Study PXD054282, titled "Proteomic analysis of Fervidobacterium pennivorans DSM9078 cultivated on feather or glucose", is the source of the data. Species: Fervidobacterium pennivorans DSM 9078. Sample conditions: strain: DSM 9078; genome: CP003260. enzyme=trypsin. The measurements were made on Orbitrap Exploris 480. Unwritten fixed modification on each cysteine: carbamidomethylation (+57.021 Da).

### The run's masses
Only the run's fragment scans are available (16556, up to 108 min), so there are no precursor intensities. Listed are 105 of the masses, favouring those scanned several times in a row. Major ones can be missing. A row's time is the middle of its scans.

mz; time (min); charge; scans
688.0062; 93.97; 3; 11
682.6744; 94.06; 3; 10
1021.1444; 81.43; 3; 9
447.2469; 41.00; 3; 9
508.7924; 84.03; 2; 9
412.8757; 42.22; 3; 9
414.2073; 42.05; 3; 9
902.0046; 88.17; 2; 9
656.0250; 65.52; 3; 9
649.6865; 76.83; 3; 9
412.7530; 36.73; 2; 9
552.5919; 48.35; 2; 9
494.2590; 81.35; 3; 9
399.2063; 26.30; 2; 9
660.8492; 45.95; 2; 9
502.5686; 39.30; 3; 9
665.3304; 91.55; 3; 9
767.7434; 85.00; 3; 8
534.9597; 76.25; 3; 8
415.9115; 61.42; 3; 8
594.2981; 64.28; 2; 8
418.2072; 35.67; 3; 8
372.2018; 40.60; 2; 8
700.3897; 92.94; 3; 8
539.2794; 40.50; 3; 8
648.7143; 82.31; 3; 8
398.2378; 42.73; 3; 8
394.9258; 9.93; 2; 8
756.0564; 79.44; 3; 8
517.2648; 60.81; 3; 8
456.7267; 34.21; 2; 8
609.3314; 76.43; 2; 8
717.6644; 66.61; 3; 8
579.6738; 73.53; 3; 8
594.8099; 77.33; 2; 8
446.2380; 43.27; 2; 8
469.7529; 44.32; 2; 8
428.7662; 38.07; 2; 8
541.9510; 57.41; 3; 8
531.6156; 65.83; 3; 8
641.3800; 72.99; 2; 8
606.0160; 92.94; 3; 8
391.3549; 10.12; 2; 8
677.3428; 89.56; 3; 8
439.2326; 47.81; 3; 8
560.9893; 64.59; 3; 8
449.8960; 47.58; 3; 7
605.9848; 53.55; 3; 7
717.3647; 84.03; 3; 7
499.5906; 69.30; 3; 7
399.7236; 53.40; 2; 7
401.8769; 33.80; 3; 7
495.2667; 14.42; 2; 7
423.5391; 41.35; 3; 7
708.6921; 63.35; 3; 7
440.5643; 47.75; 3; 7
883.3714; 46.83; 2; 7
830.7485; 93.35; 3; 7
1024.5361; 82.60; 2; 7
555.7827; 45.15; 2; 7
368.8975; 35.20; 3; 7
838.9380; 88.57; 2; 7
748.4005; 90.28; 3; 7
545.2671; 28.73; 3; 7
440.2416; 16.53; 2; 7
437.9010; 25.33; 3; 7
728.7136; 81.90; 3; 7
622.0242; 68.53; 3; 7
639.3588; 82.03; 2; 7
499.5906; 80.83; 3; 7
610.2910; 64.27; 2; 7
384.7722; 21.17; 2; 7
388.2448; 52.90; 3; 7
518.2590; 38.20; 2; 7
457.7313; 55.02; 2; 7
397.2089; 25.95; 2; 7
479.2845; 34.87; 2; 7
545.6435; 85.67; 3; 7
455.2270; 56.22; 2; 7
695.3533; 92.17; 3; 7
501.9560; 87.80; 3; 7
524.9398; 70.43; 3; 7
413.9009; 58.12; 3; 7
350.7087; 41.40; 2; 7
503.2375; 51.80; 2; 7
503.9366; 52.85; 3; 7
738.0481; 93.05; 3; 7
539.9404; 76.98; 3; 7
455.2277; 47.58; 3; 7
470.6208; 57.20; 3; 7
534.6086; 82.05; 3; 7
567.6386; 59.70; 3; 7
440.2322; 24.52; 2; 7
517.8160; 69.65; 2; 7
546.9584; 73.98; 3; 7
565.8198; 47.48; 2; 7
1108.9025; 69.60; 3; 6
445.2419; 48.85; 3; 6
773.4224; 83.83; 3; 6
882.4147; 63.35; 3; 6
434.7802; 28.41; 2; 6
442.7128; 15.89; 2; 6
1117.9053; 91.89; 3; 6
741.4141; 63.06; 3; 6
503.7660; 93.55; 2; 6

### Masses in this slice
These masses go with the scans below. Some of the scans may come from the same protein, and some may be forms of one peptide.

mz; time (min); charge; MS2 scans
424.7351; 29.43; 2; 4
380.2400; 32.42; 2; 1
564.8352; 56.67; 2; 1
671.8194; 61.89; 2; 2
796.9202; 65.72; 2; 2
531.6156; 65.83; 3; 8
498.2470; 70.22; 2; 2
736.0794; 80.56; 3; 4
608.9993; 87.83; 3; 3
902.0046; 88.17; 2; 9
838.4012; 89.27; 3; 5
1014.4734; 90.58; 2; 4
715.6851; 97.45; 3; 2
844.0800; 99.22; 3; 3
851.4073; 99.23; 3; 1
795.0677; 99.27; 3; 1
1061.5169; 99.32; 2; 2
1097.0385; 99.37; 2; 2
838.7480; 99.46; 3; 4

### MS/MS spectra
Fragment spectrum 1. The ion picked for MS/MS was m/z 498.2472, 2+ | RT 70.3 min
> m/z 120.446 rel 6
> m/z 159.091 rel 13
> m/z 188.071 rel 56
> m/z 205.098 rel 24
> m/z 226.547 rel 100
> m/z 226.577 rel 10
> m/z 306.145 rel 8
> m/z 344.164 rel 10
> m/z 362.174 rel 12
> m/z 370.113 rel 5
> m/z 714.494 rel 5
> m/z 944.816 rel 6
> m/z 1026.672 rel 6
Top hit: ITM[Oxidation]LGGTTW, good, 90%
Protein: ABC-type dipeptide transport system, periplasmic component (Ferpe_1837, H9UEE5)
Annotation: imm W at 159.091; y1 at 205.098; y2 at 306.145; b3-H2O at 344.164; b3 at 362.174

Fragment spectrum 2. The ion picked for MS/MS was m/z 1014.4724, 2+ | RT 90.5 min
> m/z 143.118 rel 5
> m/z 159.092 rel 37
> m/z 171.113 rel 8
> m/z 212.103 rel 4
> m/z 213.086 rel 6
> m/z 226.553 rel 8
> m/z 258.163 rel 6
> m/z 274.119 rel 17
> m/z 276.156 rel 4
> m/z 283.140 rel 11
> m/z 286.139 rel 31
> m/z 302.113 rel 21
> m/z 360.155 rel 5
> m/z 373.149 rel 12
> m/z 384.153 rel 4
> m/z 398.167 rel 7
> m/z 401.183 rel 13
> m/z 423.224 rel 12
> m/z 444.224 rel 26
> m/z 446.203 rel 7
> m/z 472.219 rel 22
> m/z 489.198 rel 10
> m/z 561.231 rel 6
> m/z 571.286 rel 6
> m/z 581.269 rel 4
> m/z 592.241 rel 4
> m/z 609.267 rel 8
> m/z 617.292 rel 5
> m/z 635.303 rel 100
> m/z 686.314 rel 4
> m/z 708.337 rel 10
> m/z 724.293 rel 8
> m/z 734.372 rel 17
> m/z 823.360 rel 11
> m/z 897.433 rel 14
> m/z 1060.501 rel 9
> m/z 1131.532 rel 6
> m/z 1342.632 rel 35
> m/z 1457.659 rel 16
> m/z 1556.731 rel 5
Top hit: VADWVDPNAYYVPDFEK, firm, 99%
Protein: ABC-type dipeptide transport system, periplasmic component (Ferpe_1837, H9UEE5)
Annotation: a2 at 143.118; imm W at 159.092; b2 at 171.113; int. PN at 212.103; int. DP at 213.086; int. DW-CO at 274.119; y2 at 276.156; int. PNA at 283.140; b3 at 286.139; int. DW at 302.113; int. PDF at 360.155; int. ADW at 373.149; int. DPNA at 398.167; int. DWV at 401.183; y3 at 423.224; a4 at 444.224; int. PNAY at 446.203; b4 at 472.219; int. PDFE at 489.198; b5 at 571.286; int. PNAYY at 609.267; y5-H2O at 617.292; y5 at 635.303; b6 at 686.314; int. PNAYYV at 708.337; y6 at 734.372; y7 at 897.433; y8 at 1060.501; y11 at 1342.632; y12 at 1457.659; y13 at 1556.731

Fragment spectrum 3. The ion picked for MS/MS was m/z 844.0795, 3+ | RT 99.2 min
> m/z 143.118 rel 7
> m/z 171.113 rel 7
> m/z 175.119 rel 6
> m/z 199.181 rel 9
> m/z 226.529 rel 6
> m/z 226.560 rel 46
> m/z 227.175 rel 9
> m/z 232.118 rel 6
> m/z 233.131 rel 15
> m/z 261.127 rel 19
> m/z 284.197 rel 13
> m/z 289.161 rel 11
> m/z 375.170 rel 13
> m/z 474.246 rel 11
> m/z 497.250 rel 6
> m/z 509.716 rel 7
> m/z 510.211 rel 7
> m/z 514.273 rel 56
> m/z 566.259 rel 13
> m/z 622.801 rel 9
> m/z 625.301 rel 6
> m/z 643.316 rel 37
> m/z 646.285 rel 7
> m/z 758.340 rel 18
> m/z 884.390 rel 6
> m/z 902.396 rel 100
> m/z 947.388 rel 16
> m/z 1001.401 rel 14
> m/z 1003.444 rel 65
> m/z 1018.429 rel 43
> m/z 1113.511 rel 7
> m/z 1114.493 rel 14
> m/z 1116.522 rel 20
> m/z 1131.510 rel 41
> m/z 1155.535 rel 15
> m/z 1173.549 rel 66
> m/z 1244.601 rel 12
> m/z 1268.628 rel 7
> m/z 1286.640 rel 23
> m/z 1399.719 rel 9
Top hit: M[Oxidation]LNVGDWDAIIIGLTGSDEPQGGR, firm, 99%
Protein: ABC-type dipeptide transport system, periplasmic component (Ferpe_1837, H9UEE5)
Annotation: int. IG-CO at 143.118; int. IG at 171.113; y1 at 175.119; int. II-CO at 199.181; int. II at 227.175; a2 at 233.131; b2 at 261.127; int. IIG at 284.197; y3 at 289.161; b3 at 375.170; y5-NH3 at 497.250; y5 at 514.273; y6-H2O at 625.301; y6 at 643.316; b6 at 646.285; y7 at 758.340; y9-H2O at 884.390; y9 at 902.396; b8 at 947.388; b9-NH3 at 1001.401; y10 at 1003.444; b9 at 1018.429; b10-H2O at 1113.511; b10-NH3 at 1114.493; y11 at 1116.522; b10 at 1131.510; y12-H2O at 1155.535; y12 at 1173.549; b11 at 1244.601; y13-H2O at 1268.628; y13 at 1286.640; y14 at 1399.719

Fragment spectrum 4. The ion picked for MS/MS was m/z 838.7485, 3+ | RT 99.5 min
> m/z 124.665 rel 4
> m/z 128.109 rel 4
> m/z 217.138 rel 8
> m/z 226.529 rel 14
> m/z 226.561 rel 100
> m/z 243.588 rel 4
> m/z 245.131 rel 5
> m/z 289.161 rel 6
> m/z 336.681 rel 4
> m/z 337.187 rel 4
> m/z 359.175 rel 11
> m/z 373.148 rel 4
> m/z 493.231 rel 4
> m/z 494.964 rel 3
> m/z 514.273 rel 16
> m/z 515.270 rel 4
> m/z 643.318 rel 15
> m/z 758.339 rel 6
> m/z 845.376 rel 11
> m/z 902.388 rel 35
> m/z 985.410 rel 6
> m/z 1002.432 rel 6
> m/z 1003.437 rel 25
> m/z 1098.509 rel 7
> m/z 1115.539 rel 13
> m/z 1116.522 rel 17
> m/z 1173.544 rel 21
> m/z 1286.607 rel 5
Against scan 3, this peptide measures about 15.99 Da lighter. Recurring here: scan 3's y3, y5, y6, y7, y9, y10, y11 and y12. Moved by the same mass: scan 3's b2 to 245.131, b3 to 359.175, b9 to 1002.432.
Top hit: MLNVGDWDAIIIGLTGSDEPQGGR, firm, 99%
Protein: ABC-type dipeptide transport system, periplasmic component (Ferpe_1837, H9UEE5)
Annotation: a2 at 217.138; b2 at 245.131; y3 at 289.161; b3 at 359.175; int. WDA at 373.148; y5 at 514.273; b5 at 515.270; y6 at 643.318; y7 at 758.339; y8 at 845.376; y9 at 902.388; b9-NH3 at 985.410; b9 at 1002.432; y10 at 1003.437; b10-NH3 at 1098.509; y11 at 1116.522; y12 at 1173.544

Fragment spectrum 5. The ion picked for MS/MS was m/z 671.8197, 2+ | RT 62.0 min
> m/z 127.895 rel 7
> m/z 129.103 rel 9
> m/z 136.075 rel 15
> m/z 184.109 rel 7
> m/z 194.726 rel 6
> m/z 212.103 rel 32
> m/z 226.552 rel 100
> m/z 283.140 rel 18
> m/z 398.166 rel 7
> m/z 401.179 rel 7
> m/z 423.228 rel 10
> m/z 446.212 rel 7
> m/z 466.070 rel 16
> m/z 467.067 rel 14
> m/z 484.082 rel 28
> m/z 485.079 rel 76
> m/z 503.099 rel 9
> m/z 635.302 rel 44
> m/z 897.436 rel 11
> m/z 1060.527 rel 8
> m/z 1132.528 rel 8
Compared with scan 2, the neutral mass is about 685.31 Da lighter. Recurring here: scan 2's y3, y5 and y7.
Top hit: PNAYYVPDFEK, firm, 99%
Protein: ABC-type dipeptide transport system, periplasmic component (Ferpe_1837, H9UEE5)
Annotation: y1-H2O at 129.103; imm Y at 136.075; a2 at 184.109; b2 at 212.103; b3 at 283.140; y3 at 423.228; y5 at 635.302; y7 at 897.436

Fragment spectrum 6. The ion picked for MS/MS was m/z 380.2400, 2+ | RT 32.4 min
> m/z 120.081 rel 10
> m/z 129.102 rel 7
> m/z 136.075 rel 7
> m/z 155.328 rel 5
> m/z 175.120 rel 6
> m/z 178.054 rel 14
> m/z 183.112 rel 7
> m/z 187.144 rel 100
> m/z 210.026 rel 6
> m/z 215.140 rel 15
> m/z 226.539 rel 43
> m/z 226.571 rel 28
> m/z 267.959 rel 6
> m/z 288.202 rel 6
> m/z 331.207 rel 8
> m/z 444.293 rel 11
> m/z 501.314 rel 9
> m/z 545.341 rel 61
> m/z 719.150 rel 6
Top hit: TITIVGR, firm, 98%
Protein: Bifunctional protein FolD (folD, H9UE70)
Annotation: y1 at 175.120; a2 at 187.144; b2 at 215.140; y3 at 331.207; y4 at 444.293; y5 at 545.341

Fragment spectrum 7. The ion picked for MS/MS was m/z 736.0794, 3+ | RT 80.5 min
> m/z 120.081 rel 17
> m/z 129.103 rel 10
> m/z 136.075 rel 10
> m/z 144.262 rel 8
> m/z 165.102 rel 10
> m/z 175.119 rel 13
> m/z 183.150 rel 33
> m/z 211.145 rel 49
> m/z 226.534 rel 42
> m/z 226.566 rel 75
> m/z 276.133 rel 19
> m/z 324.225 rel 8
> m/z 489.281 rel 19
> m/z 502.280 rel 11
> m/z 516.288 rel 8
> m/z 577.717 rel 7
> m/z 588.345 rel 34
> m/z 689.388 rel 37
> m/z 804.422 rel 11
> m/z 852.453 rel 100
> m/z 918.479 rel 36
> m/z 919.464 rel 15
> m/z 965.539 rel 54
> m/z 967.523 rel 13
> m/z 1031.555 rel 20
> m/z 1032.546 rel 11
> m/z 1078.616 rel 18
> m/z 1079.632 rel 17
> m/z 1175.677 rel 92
Top hit: FQKLASENIPLIYTVNSLR, speculative, 35%; or FQKIASENLPLIYTVNSLR, speculative, 30%; or FQKLASENLPLIYTVNSLR, speculative, 30%
Protein: ABC-type dipeptide transport system, periplasmic component (Ferpe_1837, H9UEE5)
Annotation (first sequence): imm F at 120.081; imm Y at 136.075; y1 at 175.119; int. IP-CO at 183.150; int. IP at 211.145; b2 at 276.133; int. IPL at 324.225; y4 at 489.281; b9(2+) at 516.288; b5 at 588.345; y6 at 689.388; b7 at 804.422; y7 at 852.453; b8 at 918.479; y8 at 965.539; b9 at 1031.555; y9 at 1078.616; y10 at 1175.677

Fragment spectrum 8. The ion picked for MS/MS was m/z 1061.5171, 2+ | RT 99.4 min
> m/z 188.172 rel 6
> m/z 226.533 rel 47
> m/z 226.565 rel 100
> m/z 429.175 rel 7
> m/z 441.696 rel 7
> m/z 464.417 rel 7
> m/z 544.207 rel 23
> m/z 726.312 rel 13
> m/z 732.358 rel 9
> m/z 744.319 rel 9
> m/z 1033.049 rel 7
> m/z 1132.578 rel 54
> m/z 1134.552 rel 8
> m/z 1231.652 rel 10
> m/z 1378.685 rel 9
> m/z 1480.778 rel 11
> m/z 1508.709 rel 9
Top hit: [Gln->pyro-Glu]-QLGM[Oxidation]DVTFVPGDFNTLVNR, good, 90%
Protein: ABC-type dipeptide transport system, periplasmic component (Ferpe_1837, H9UEE5)
Annotation: b4 at 429.175; b5 at 544.207; b7-H2O at 726.312; b7 at 744.319; y10 at 1132.578; y11 at 1231.652; y12 at 1378.685

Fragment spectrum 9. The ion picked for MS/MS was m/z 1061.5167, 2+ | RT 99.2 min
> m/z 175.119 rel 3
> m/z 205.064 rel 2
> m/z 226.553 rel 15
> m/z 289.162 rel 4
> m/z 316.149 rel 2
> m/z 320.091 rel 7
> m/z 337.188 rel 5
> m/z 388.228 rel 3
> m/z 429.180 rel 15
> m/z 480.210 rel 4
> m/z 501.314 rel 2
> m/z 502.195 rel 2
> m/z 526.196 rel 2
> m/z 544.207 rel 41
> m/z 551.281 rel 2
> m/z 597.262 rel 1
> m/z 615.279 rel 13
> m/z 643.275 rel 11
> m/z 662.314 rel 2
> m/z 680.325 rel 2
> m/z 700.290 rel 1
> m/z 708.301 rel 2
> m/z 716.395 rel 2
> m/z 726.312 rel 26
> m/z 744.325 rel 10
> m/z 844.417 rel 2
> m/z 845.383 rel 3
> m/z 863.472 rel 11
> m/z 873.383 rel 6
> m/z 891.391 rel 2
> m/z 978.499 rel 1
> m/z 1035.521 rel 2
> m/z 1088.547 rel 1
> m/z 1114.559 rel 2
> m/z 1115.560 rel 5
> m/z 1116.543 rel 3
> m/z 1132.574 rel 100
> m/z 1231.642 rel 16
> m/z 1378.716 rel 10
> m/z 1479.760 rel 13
Same precursor as scan 8 and at about the same time. Shared peaks include that scan's b4, b5, b7, y10 and y11.
Top hit: [Gln->pyro-Glu]-QLGM[Oxidation]DVTFVPGDFNTLVNR, firm, 99%
Protein: ABC-type dipeptide transport system, periplasmic component (Ferpe_1837, H9UEE5)
Annotation: y1 at 175.119; int. GM[Oxidation] at 205.064; y2 at 289.162; int. DVT at 316.149; int. GM[Oxidation]D at 320.091; y3 at 388.228; b4 at 429.180; b5-CH4SO at 480.210; y4 at 501.314; b5-H2O at 526.196; b5 at 544.207; a6 at 615.279; b6 at 643.275; b7-CH4SO at 680.325; b7-H2O at 726.312; b7 at 744.325; y7 at 863.472; b8-H2O at 873.383; b8 at 891.391; y8 at 978.499; y9 at 1035.521; y10-H2O at 1114.559; y10 at 1132.574; y11 at 1231.642; y12 at 1378.716; y13 at 1479.760

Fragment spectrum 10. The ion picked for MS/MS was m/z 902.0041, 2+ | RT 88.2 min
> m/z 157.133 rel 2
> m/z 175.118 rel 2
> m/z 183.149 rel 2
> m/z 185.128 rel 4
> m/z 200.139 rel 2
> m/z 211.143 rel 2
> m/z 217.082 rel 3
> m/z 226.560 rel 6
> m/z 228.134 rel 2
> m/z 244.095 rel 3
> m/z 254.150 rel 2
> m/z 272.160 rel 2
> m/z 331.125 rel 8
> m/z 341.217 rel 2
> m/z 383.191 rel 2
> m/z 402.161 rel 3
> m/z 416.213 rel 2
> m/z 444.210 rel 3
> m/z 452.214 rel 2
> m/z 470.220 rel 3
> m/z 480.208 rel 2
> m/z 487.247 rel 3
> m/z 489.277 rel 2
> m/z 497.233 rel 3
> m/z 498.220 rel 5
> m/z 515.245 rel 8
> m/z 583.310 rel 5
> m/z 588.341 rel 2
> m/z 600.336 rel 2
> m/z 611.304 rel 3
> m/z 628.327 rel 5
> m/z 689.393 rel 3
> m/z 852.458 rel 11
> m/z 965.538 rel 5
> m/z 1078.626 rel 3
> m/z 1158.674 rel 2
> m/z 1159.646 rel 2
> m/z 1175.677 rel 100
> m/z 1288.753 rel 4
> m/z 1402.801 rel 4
Top hit: LASENIPLIYTVNSLR, speculative, 35%; or IASENLPLIYTVNSLR, speculative, 30%; or LASENLPLIYTVNSLR, speculative, 30%
Protein: ABC-type dipeptide transport system, periplasmic component (Ferpe_1837, H9UEE5)
Annotation (first sequence): a2 at 157.133; y1 at 175.118; int. IP-CO at 183.149; b2 at 185.128; int. NI-CO at 200.139; int. IP at 211.143; int. SE at 217.082; int. NI at 228.134; int. EN at 244.095; b3-H2O at 254.150; b3 at 272.160; int. SEN at 331.125; b4-H2O at 383.191; int. ASEN at 402.161; int. SENI at 444.210; a5 at 487.247; y4 at 489.277; b5-H2O at 497.233; b5-NH3 at 498.220; b5 at 515.245; y5 at 588.341; a6 at 600.336; b6-NH3 at 611.304; b6 at 628.327; y6 at 689.393; y7 at 852.458; y8 at 965.538; y9 at 1078.626; y10 at 1175.677; y11 at 1288.753; y12 at 1402.801

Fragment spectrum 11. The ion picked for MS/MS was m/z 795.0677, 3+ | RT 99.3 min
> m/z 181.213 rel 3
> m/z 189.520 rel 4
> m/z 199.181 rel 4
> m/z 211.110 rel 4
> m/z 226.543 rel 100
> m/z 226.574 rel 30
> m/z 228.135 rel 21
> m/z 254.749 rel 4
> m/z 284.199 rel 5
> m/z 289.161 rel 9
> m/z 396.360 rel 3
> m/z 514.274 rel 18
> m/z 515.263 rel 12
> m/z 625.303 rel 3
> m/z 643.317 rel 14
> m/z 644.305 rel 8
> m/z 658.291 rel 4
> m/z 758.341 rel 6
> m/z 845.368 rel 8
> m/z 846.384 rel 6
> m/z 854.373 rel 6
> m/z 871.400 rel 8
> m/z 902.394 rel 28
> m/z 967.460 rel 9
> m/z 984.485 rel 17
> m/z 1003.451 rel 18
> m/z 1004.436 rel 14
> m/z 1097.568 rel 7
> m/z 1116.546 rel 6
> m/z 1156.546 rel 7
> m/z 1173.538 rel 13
Compared with scan 4, the neutral mass is about 131.04 Da lighter. Shared peaks include scan 4's y5, y6, y7, y8, y9, y10, y11 and y12. Shifted by that mass: that scan's b3 to 228.135 (b2 here), b9 to 871.400 (b8 here).
Top hit: LNVGDWDAIIIGLTGSDEPQGGR, firm, 99%
Protein: ABC-type dipeptide transport system, periplasmic component (Ferpe_1837, H9UEE5)
Annotation: b2-NH3 at 211.110; b2 at 228.135; int. IIG at 284.199; y3 at 289.161; y5 at 514.274; y6-H2O at 625.303; y6 at 643.317; y7 at 758.341; y8 at 845.368; b8-NH3 at 854.373; b8 at 871.400; y9 at 902.394; b9-NH3 at 967.460; b9 at 984.485; y10 at 1003.451; b10 at 1097.568; y11 at 1116.546; y12-NH3 at 1156.546; y12 at 1173.538

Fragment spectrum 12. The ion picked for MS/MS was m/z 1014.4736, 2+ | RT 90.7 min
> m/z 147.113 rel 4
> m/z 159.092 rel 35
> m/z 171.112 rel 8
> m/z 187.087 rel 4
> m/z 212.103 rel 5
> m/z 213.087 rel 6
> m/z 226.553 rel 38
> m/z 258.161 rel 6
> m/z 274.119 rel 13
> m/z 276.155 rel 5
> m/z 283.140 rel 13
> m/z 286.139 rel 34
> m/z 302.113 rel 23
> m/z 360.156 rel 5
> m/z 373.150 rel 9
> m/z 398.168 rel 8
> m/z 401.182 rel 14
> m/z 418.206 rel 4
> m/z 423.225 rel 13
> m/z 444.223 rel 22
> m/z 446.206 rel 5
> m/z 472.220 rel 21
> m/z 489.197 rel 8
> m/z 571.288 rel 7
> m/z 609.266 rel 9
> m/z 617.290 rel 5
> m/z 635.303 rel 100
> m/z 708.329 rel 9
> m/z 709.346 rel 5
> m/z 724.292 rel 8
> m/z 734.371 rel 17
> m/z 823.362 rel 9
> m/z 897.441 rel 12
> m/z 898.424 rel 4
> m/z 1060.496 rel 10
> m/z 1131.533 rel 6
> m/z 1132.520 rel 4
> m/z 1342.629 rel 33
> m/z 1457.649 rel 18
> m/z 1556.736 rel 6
Same precursor as scan 2 and at about the same time. Recurring here: scan 2's y3, y5, y6, y7, y8, y11, y12 and y13.
Top hit: VADWVDPNAYYVPDFEK, firm, 99%
Protein: ABC-type dipeptide transport system, periplasmic component (Ferpe_1837, H9UEE5)
Annotation: y1 at 147.113; imm W at 159.092; b2 at 171.112; int. PN at 212.103; int. DP at 213.087; int. DW-CO at 274.119; y2 at 276.155; int. PNA at 283.140; b3 at 286.139; int. DW at 302.113; int. PDF at 360.156; int. ADW at 373.150; int. AYY at 398.168; int. DWV at 401.182; y3 at 423.225; a4 at 444.223; int. PNAY at 446.206; b4 at 472.220; int. PDFE at 489.197; b5 at 571.288; int. PNAYY at 609.266; y5-H2O at 617.290; y5 at 635.303; y6 at 734.371; y7 at 897.441; y8 at 1060.496; y9 at 1131.533; y11 at 1342.629; y12 at 1457.649; y13 at 1556.736

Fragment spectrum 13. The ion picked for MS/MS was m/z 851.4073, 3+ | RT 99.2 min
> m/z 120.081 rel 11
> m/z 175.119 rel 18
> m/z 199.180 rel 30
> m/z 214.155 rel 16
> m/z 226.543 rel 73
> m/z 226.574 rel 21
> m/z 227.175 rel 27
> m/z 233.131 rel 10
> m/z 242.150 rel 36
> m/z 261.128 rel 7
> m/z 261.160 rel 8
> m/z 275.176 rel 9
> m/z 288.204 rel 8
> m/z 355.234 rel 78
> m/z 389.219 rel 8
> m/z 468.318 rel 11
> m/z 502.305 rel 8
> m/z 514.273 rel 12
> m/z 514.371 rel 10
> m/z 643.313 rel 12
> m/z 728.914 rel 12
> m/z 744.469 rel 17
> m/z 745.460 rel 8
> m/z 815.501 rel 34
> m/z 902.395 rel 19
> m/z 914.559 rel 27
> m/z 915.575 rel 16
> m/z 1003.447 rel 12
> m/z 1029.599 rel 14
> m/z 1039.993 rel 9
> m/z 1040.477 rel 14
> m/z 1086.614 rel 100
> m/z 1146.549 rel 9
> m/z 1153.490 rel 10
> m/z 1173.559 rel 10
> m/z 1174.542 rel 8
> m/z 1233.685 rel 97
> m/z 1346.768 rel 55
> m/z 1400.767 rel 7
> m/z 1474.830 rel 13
Top hit: M[Oxidation]LNVGDWDAIIIGLTGSDEPQGGR plus a sodium ion in place of a proton (+21.982 Da), site not determined, tentative, 40%
Protein: ABC-type dipeptide transport system, periplasmic component (Ferpe_1837, H9UEE5), if the peptide is right
Annotation: y1 at 175.119; a2 at 233.131; b2 at 261.128; y5 at 514.273; y6 at 643.313; y9 at 902.395; y10 at 1003.447; y20(2+) at 1039.993; y22(2+) at 1146.549; b10 at 1153.490; y12 at 1173.559

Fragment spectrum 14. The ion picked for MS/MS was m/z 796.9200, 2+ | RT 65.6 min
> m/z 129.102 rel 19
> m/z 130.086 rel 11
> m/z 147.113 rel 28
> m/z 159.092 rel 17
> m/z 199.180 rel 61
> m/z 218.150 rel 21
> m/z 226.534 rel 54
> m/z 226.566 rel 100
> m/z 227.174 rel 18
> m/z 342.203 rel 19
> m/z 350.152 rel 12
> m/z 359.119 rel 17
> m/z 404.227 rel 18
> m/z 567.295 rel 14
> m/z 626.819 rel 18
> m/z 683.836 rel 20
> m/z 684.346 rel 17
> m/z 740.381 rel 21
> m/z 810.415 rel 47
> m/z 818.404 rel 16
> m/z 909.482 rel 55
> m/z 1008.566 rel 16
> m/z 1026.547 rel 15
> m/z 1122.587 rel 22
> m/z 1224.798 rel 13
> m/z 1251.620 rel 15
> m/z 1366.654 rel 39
Top hit: ILDENVVKDYWAK, firm, 99%
Protein: ABC-type dipeptide transport system, periplasmic component (Ferpe_1837, H9UEE5)
Annotation: y1-H2O at 129.102; y1-NH3 at 130.086; y1 at 147.113; imm W at 159.092; a2 at 199.180; y2 at 218.150; b2 at 227.174; b3 at 342.203; int. YW at 350.152; int. DEN at 359.119; y3 at 404.227; y4 at 567.295; y11(2+) at 683.836; b6 at 684.346; y12(2+) at 740.381; y6 at 810.415; y7 at 909.482; y8 at 1008.566; b9 at 1026.547; y9 at 1122.587; y10 at 1251.620; y11 at 1366.654

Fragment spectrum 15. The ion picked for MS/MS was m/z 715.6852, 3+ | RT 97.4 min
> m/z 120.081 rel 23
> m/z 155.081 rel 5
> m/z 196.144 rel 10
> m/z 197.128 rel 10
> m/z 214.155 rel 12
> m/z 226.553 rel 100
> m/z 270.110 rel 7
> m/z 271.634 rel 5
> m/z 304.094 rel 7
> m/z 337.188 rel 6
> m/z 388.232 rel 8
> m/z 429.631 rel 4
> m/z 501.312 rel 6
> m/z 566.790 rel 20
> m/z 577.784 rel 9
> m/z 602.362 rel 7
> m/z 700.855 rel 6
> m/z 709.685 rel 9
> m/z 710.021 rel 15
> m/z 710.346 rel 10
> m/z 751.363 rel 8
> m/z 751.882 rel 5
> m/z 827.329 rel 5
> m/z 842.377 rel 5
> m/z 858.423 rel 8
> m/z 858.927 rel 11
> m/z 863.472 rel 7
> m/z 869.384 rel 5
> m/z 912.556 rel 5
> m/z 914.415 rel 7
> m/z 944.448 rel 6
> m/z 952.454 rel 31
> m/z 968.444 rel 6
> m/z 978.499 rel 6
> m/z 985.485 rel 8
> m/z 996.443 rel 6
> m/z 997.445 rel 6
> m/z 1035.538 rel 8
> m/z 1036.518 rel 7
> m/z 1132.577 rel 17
Top hit: unassigned

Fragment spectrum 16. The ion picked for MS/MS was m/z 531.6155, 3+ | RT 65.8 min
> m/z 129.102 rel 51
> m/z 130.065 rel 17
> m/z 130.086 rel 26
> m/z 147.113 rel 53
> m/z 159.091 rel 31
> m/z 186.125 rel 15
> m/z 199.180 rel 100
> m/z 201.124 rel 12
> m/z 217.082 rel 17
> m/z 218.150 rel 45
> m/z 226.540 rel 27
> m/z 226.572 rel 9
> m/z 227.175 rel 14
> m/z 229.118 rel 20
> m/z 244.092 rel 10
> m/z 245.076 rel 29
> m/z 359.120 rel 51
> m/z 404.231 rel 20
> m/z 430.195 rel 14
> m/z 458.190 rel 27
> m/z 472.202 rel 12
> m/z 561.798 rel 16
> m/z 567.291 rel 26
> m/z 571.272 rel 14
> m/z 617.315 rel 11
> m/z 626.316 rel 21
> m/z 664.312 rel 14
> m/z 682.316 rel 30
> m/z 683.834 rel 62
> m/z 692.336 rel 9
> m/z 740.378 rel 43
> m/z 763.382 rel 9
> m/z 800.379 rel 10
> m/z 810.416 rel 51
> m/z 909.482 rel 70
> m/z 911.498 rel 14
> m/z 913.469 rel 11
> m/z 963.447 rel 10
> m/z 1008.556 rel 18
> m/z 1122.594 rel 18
Same neutral mass as scan 14, at another charge and at about the same time. Recurring here: scan 14's y3, y4, y6, y7, y8, y9, y11(2+) and y12(2+).
Top hit: ILDENVVKDYWAK, firm, 99%
Protein: ABC-type dipeptide transport system, periplasmic component (Ferpe_1837, H9UEE5)
Annotation: y1-H2O at 129.102; y1-NH3 at 130.086; y1 at 147.113; imm W at 159.091; a2 at 199.180; y2-NH3 at 201.124; int. DE-CO at 217.082; y2 at 218.150; b2 at 227.175; int. LD at 229.118; int. EN at 244.092; int. DE at 245.076; int. DEN at 359.120; y3 at 404.231; int. DENV at 458.190; int. LDEN at 472.202; y9(2+) at 561.798; y4 at 567.291; y10-H2O(2+) at 617.315; y10(2+) at 626.316; y5-H2O at 664.312; y5 at 682.316; y11(2+) at 683.834; y12(2+) at 740.378; y6 at 810.416; y7 at 909.482; y8 at 1008.556; y9 at 1122.594

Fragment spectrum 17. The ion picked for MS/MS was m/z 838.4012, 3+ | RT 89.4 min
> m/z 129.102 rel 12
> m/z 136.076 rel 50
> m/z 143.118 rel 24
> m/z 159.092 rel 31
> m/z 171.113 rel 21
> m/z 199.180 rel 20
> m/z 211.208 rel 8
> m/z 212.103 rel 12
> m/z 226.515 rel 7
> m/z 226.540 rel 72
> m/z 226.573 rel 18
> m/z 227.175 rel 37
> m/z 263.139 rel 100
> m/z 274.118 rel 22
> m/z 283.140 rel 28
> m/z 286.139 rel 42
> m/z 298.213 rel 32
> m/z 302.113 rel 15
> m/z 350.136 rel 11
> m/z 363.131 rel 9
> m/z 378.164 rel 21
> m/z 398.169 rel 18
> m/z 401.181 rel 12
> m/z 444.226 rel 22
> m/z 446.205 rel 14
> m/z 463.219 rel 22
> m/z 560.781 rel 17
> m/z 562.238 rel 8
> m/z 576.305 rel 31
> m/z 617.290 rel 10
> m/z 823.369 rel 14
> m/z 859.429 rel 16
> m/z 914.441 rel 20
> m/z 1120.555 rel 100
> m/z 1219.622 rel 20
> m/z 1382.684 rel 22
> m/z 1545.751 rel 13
Relative to scan 12, this peptide measures about 485.25 Da heavier. Shared peaks include scan 12's b2 and b3. Moved by the same mass: that scan's y5 to 1120.555 (y9 here), y6 to 1219.622 (y10 here), y7 to 1382.684 (y11 here), y8 to 1545.751 (y12 here).
Top hit: VADWVDPNAYYVPDFEKEIDK, good, 90%
Protein: ABC-type dipeptide transport system, periplasmic component (Ferpe_1837, H9UEE5)
Annotation: y1-H2O at 129.102; imm Y at 136.076; a2 at 143.118; imm W at 159.092; b2 at 171.113; int. PNA at 283.140; b3 at 286.139; int. AYY at 398.169; int. DWV at 401.181; int. PNAY at 446.205; y9(2+) at 560.781; int. PDFEK at 617.290; y15(2+) at 914.441; y9 at 1120.555; y10 at 1219.622; y11 at 1382.684; y12 at 1545.751

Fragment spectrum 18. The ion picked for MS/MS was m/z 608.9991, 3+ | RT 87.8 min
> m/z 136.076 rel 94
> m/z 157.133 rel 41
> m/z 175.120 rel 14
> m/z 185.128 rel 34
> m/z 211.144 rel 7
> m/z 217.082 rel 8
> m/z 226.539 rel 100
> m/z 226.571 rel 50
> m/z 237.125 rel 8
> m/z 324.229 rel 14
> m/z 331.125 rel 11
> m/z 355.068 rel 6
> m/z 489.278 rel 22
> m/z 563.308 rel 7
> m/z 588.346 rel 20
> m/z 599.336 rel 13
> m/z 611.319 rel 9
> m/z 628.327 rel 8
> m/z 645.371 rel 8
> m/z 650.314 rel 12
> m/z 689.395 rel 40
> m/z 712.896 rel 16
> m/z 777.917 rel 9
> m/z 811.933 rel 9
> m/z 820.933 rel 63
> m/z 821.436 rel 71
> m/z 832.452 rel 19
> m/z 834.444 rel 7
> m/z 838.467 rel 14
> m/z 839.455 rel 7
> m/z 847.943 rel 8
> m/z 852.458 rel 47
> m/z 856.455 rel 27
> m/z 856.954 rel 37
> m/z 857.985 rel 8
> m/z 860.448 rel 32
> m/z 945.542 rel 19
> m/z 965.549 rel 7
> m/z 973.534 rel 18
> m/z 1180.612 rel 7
Top hit: no confident match

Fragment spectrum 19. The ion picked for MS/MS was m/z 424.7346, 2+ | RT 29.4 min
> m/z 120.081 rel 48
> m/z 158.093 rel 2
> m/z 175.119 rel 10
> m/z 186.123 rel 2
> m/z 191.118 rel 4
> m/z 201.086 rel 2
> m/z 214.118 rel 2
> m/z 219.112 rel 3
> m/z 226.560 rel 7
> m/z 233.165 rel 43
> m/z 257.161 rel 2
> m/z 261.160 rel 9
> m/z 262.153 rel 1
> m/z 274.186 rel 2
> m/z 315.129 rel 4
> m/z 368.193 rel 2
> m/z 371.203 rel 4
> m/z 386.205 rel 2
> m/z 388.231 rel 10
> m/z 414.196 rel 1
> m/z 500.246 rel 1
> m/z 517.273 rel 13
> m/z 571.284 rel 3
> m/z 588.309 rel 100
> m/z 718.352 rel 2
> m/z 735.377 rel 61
Top hit: IFAENVR, firm, 99%
Protein: ABC-type dipeptide transport system, periplasmic component (Ferpe_1837, H9UEE5)
Annotation: imm F at 120.081; y1-NH3 at 158.093; y1 at 175.119; int. NV-CO at 186.123; int. FA-CO at 191.118; int. AE at 201.086; int. NV at 214.118; int. FA at 219.112; a2 at 233.165; y2-NH3 at 257.161; b2 at 261.160; y2 at 274.186; int. AEN at 315.129; y6(2+) at 368.193; y3-NH3 at 371.203; y3 at 388.231; int. AENV at 414.196; y4-NH3 at 500.246; y4 at 517.273; y5-NH3 at 571.284; y5 at 588.309; y6-NH3 at 718.352; y6 at 735.377

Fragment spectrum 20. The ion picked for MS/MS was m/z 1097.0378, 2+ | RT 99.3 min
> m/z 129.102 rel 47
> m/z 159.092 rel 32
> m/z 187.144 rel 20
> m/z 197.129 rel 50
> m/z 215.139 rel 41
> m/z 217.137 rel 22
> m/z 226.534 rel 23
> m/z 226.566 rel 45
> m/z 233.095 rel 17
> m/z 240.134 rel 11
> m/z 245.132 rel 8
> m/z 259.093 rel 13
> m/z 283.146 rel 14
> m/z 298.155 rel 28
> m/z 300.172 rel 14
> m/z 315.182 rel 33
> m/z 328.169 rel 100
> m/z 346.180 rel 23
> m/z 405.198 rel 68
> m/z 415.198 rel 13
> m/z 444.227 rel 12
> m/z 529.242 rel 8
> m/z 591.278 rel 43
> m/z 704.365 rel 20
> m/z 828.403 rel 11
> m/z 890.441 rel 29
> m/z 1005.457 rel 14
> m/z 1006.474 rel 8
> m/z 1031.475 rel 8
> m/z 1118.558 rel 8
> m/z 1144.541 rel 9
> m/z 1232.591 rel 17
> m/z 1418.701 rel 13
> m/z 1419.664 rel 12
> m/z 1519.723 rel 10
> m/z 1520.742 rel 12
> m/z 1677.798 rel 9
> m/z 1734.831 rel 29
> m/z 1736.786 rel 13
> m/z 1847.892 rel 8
Top hit: ITMLGGTTWNLDWLWKEE, firm, 99%
Protein: ABC-type dipeptide transport system, periplasmic component (Ferpe_1837, H9UEE5)
Annotation: imm W at 159.092; a2 at 187.144; b2-H2O at 197.129; b2 at 215.139; int. ML-CO at 217.137; int. TM at 233.095; int. ML at 245.132; y2-H2O at 259.093; int. WL at 300.172; int. WK at 315.182; b3-H2O at 328.169; b3 at 346.180; y3 at 405.198; int. LDW at 415.198; int. WKE at 444.227; int. WNLD at 529.242; y4 at 591.278; y5 at 704.365; y6 at 890.441; y7 at 1005.457; y17-H2O(2+) at 1031.475; y8 at 1118.558; y9 at 1232.591; y10 at 1418.701; y11 at 1519.723; y13 at 1677.798; y14 at 1734.831; y15 at 1847.892

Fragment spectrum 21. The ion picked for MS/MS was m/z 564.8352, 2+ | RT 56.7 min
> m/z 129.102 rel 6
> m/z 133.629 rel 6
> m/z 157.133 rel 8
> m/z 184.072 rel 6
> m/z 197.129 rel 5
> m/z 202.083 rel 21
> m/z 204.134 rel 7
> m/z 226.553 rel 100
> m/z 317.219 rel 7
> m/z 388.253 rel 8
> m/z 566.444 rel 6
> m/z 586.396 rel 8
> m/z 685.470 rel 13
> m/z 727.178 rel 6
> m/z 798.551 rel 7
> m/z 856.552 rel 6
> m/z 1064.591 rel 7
Top hit: NSEIVVVAIGK, firm, 99%
Protein: Bifunctional protein FolD (folD, H9UE70)
Annotation: y1-H2O at 129.102; b2-H2O at 184.072; b2 at 202.083; y2 at 204.134; y3 at 317.219; y4 at 388.253; y6 at 586.396; y7 at 685.470; y8 at 798.551

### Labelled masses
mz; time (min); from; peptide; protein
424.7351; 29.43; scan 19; IFAENVR; ABC-type dipeptide transport system, periplasmic component (H9UEE5)
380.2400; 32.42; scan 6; TITIVGR; folD
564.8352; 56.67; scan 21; NSEIVVVAIGK; folD
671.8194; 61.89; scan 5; PNAYYVPDFEK; ABC-type dipeptide transport system, periplasmic component (H9UEE5)
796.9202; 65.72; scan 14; ILDENVVKDYWAK; ABC-type dipeptide transport system, periplasmic component (H9UEE5)
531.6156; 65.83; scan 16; ILDENVVKDYWAK; ABC-type dipeptide transport system, periplasmic component (H9UEE5)
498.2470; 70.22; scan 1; ITM[Oxidation]LGGTTW; ABC-type dipeptide transport system, periplasmic component (H9UEE5)
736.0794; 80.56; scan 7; FQKLASENIPLIYTVNSLR (I or L uncertain); ABC-type dipeptide transport system, periplasmic component (H9UEE5)
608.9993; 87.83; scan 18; unassigned; -
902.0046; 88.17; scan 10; LASENIPLIYTVNSLR (I or L uncertain); ABC-type dipeptide transport system, periplasmic component (H9UEE5)
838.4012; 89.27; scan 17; VADWVDPNAYYVPDFEKEIDK; ABC-type dipeptide transport system, periplasmic component (H9UEE5)
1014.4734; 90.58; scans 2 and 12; VADWVDPNAYYVPDFEK; ABC-type dipeptide transport system, periplasmic component (H9UEE5)
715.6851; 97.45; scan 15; unassigned; -
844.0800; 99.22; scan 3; M[Oxidation]LNVGDWDAIIIGLTGSDEPQGGR; ABC-type dipeptide transport system, periplasmic component (H9UEE5)
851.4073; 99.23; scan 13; M[Oxidation]LNVGDWDAIIIGLTGSDEPQGGR with a sodium ion in place of a proton (+21.982 Da) (unlocalised) (only a guess); ABC-type dipeptide transport system, periplasmic component (H9UEE5), if the peptide is right
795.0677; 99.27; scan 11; LNVGDWDAIIIGLTGSDEPQGGR; ABC-type dipeptide transport system, periplasmic component (H9UEE5)
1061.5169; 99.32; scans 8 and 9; [Gln->pyro-Glu]-QLGM[Oxidation]DVTFVPGDFNTLVNR; ABC-type dipeptide transport system, periplasmic component (H9UEE5)
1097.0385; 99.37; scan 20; ITMLGGTTWNLDWLWKEE; ABC-type dipeptide transport system, periplasmic component (H9UEE5)
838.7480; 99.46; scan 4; MLNVGDWDAIIIGLTGSDEPQGGR; ABC-type dipeptide transport system, periplasmic component (H9UEE5)

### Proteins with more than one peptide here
- Scans 1, 2, 3, 4, 5, 7, 8, 9, 10, 11, 12, 14, 16, 17, 19 and 20: 12 peptides of ABC-type dipeptide transport system, periplasmic component (Ferpe_1837, H9UEE5). These scans cover residues 428-470, 488-547 and 560-577 of its 577 residues. Scan 13 may belong here too.
- Scans 6 and 21: 2 peptides of Bifunctional protein FolD (folD, H9UE70). These scans cover residues 150-156 and 193-203 of its 273 residues.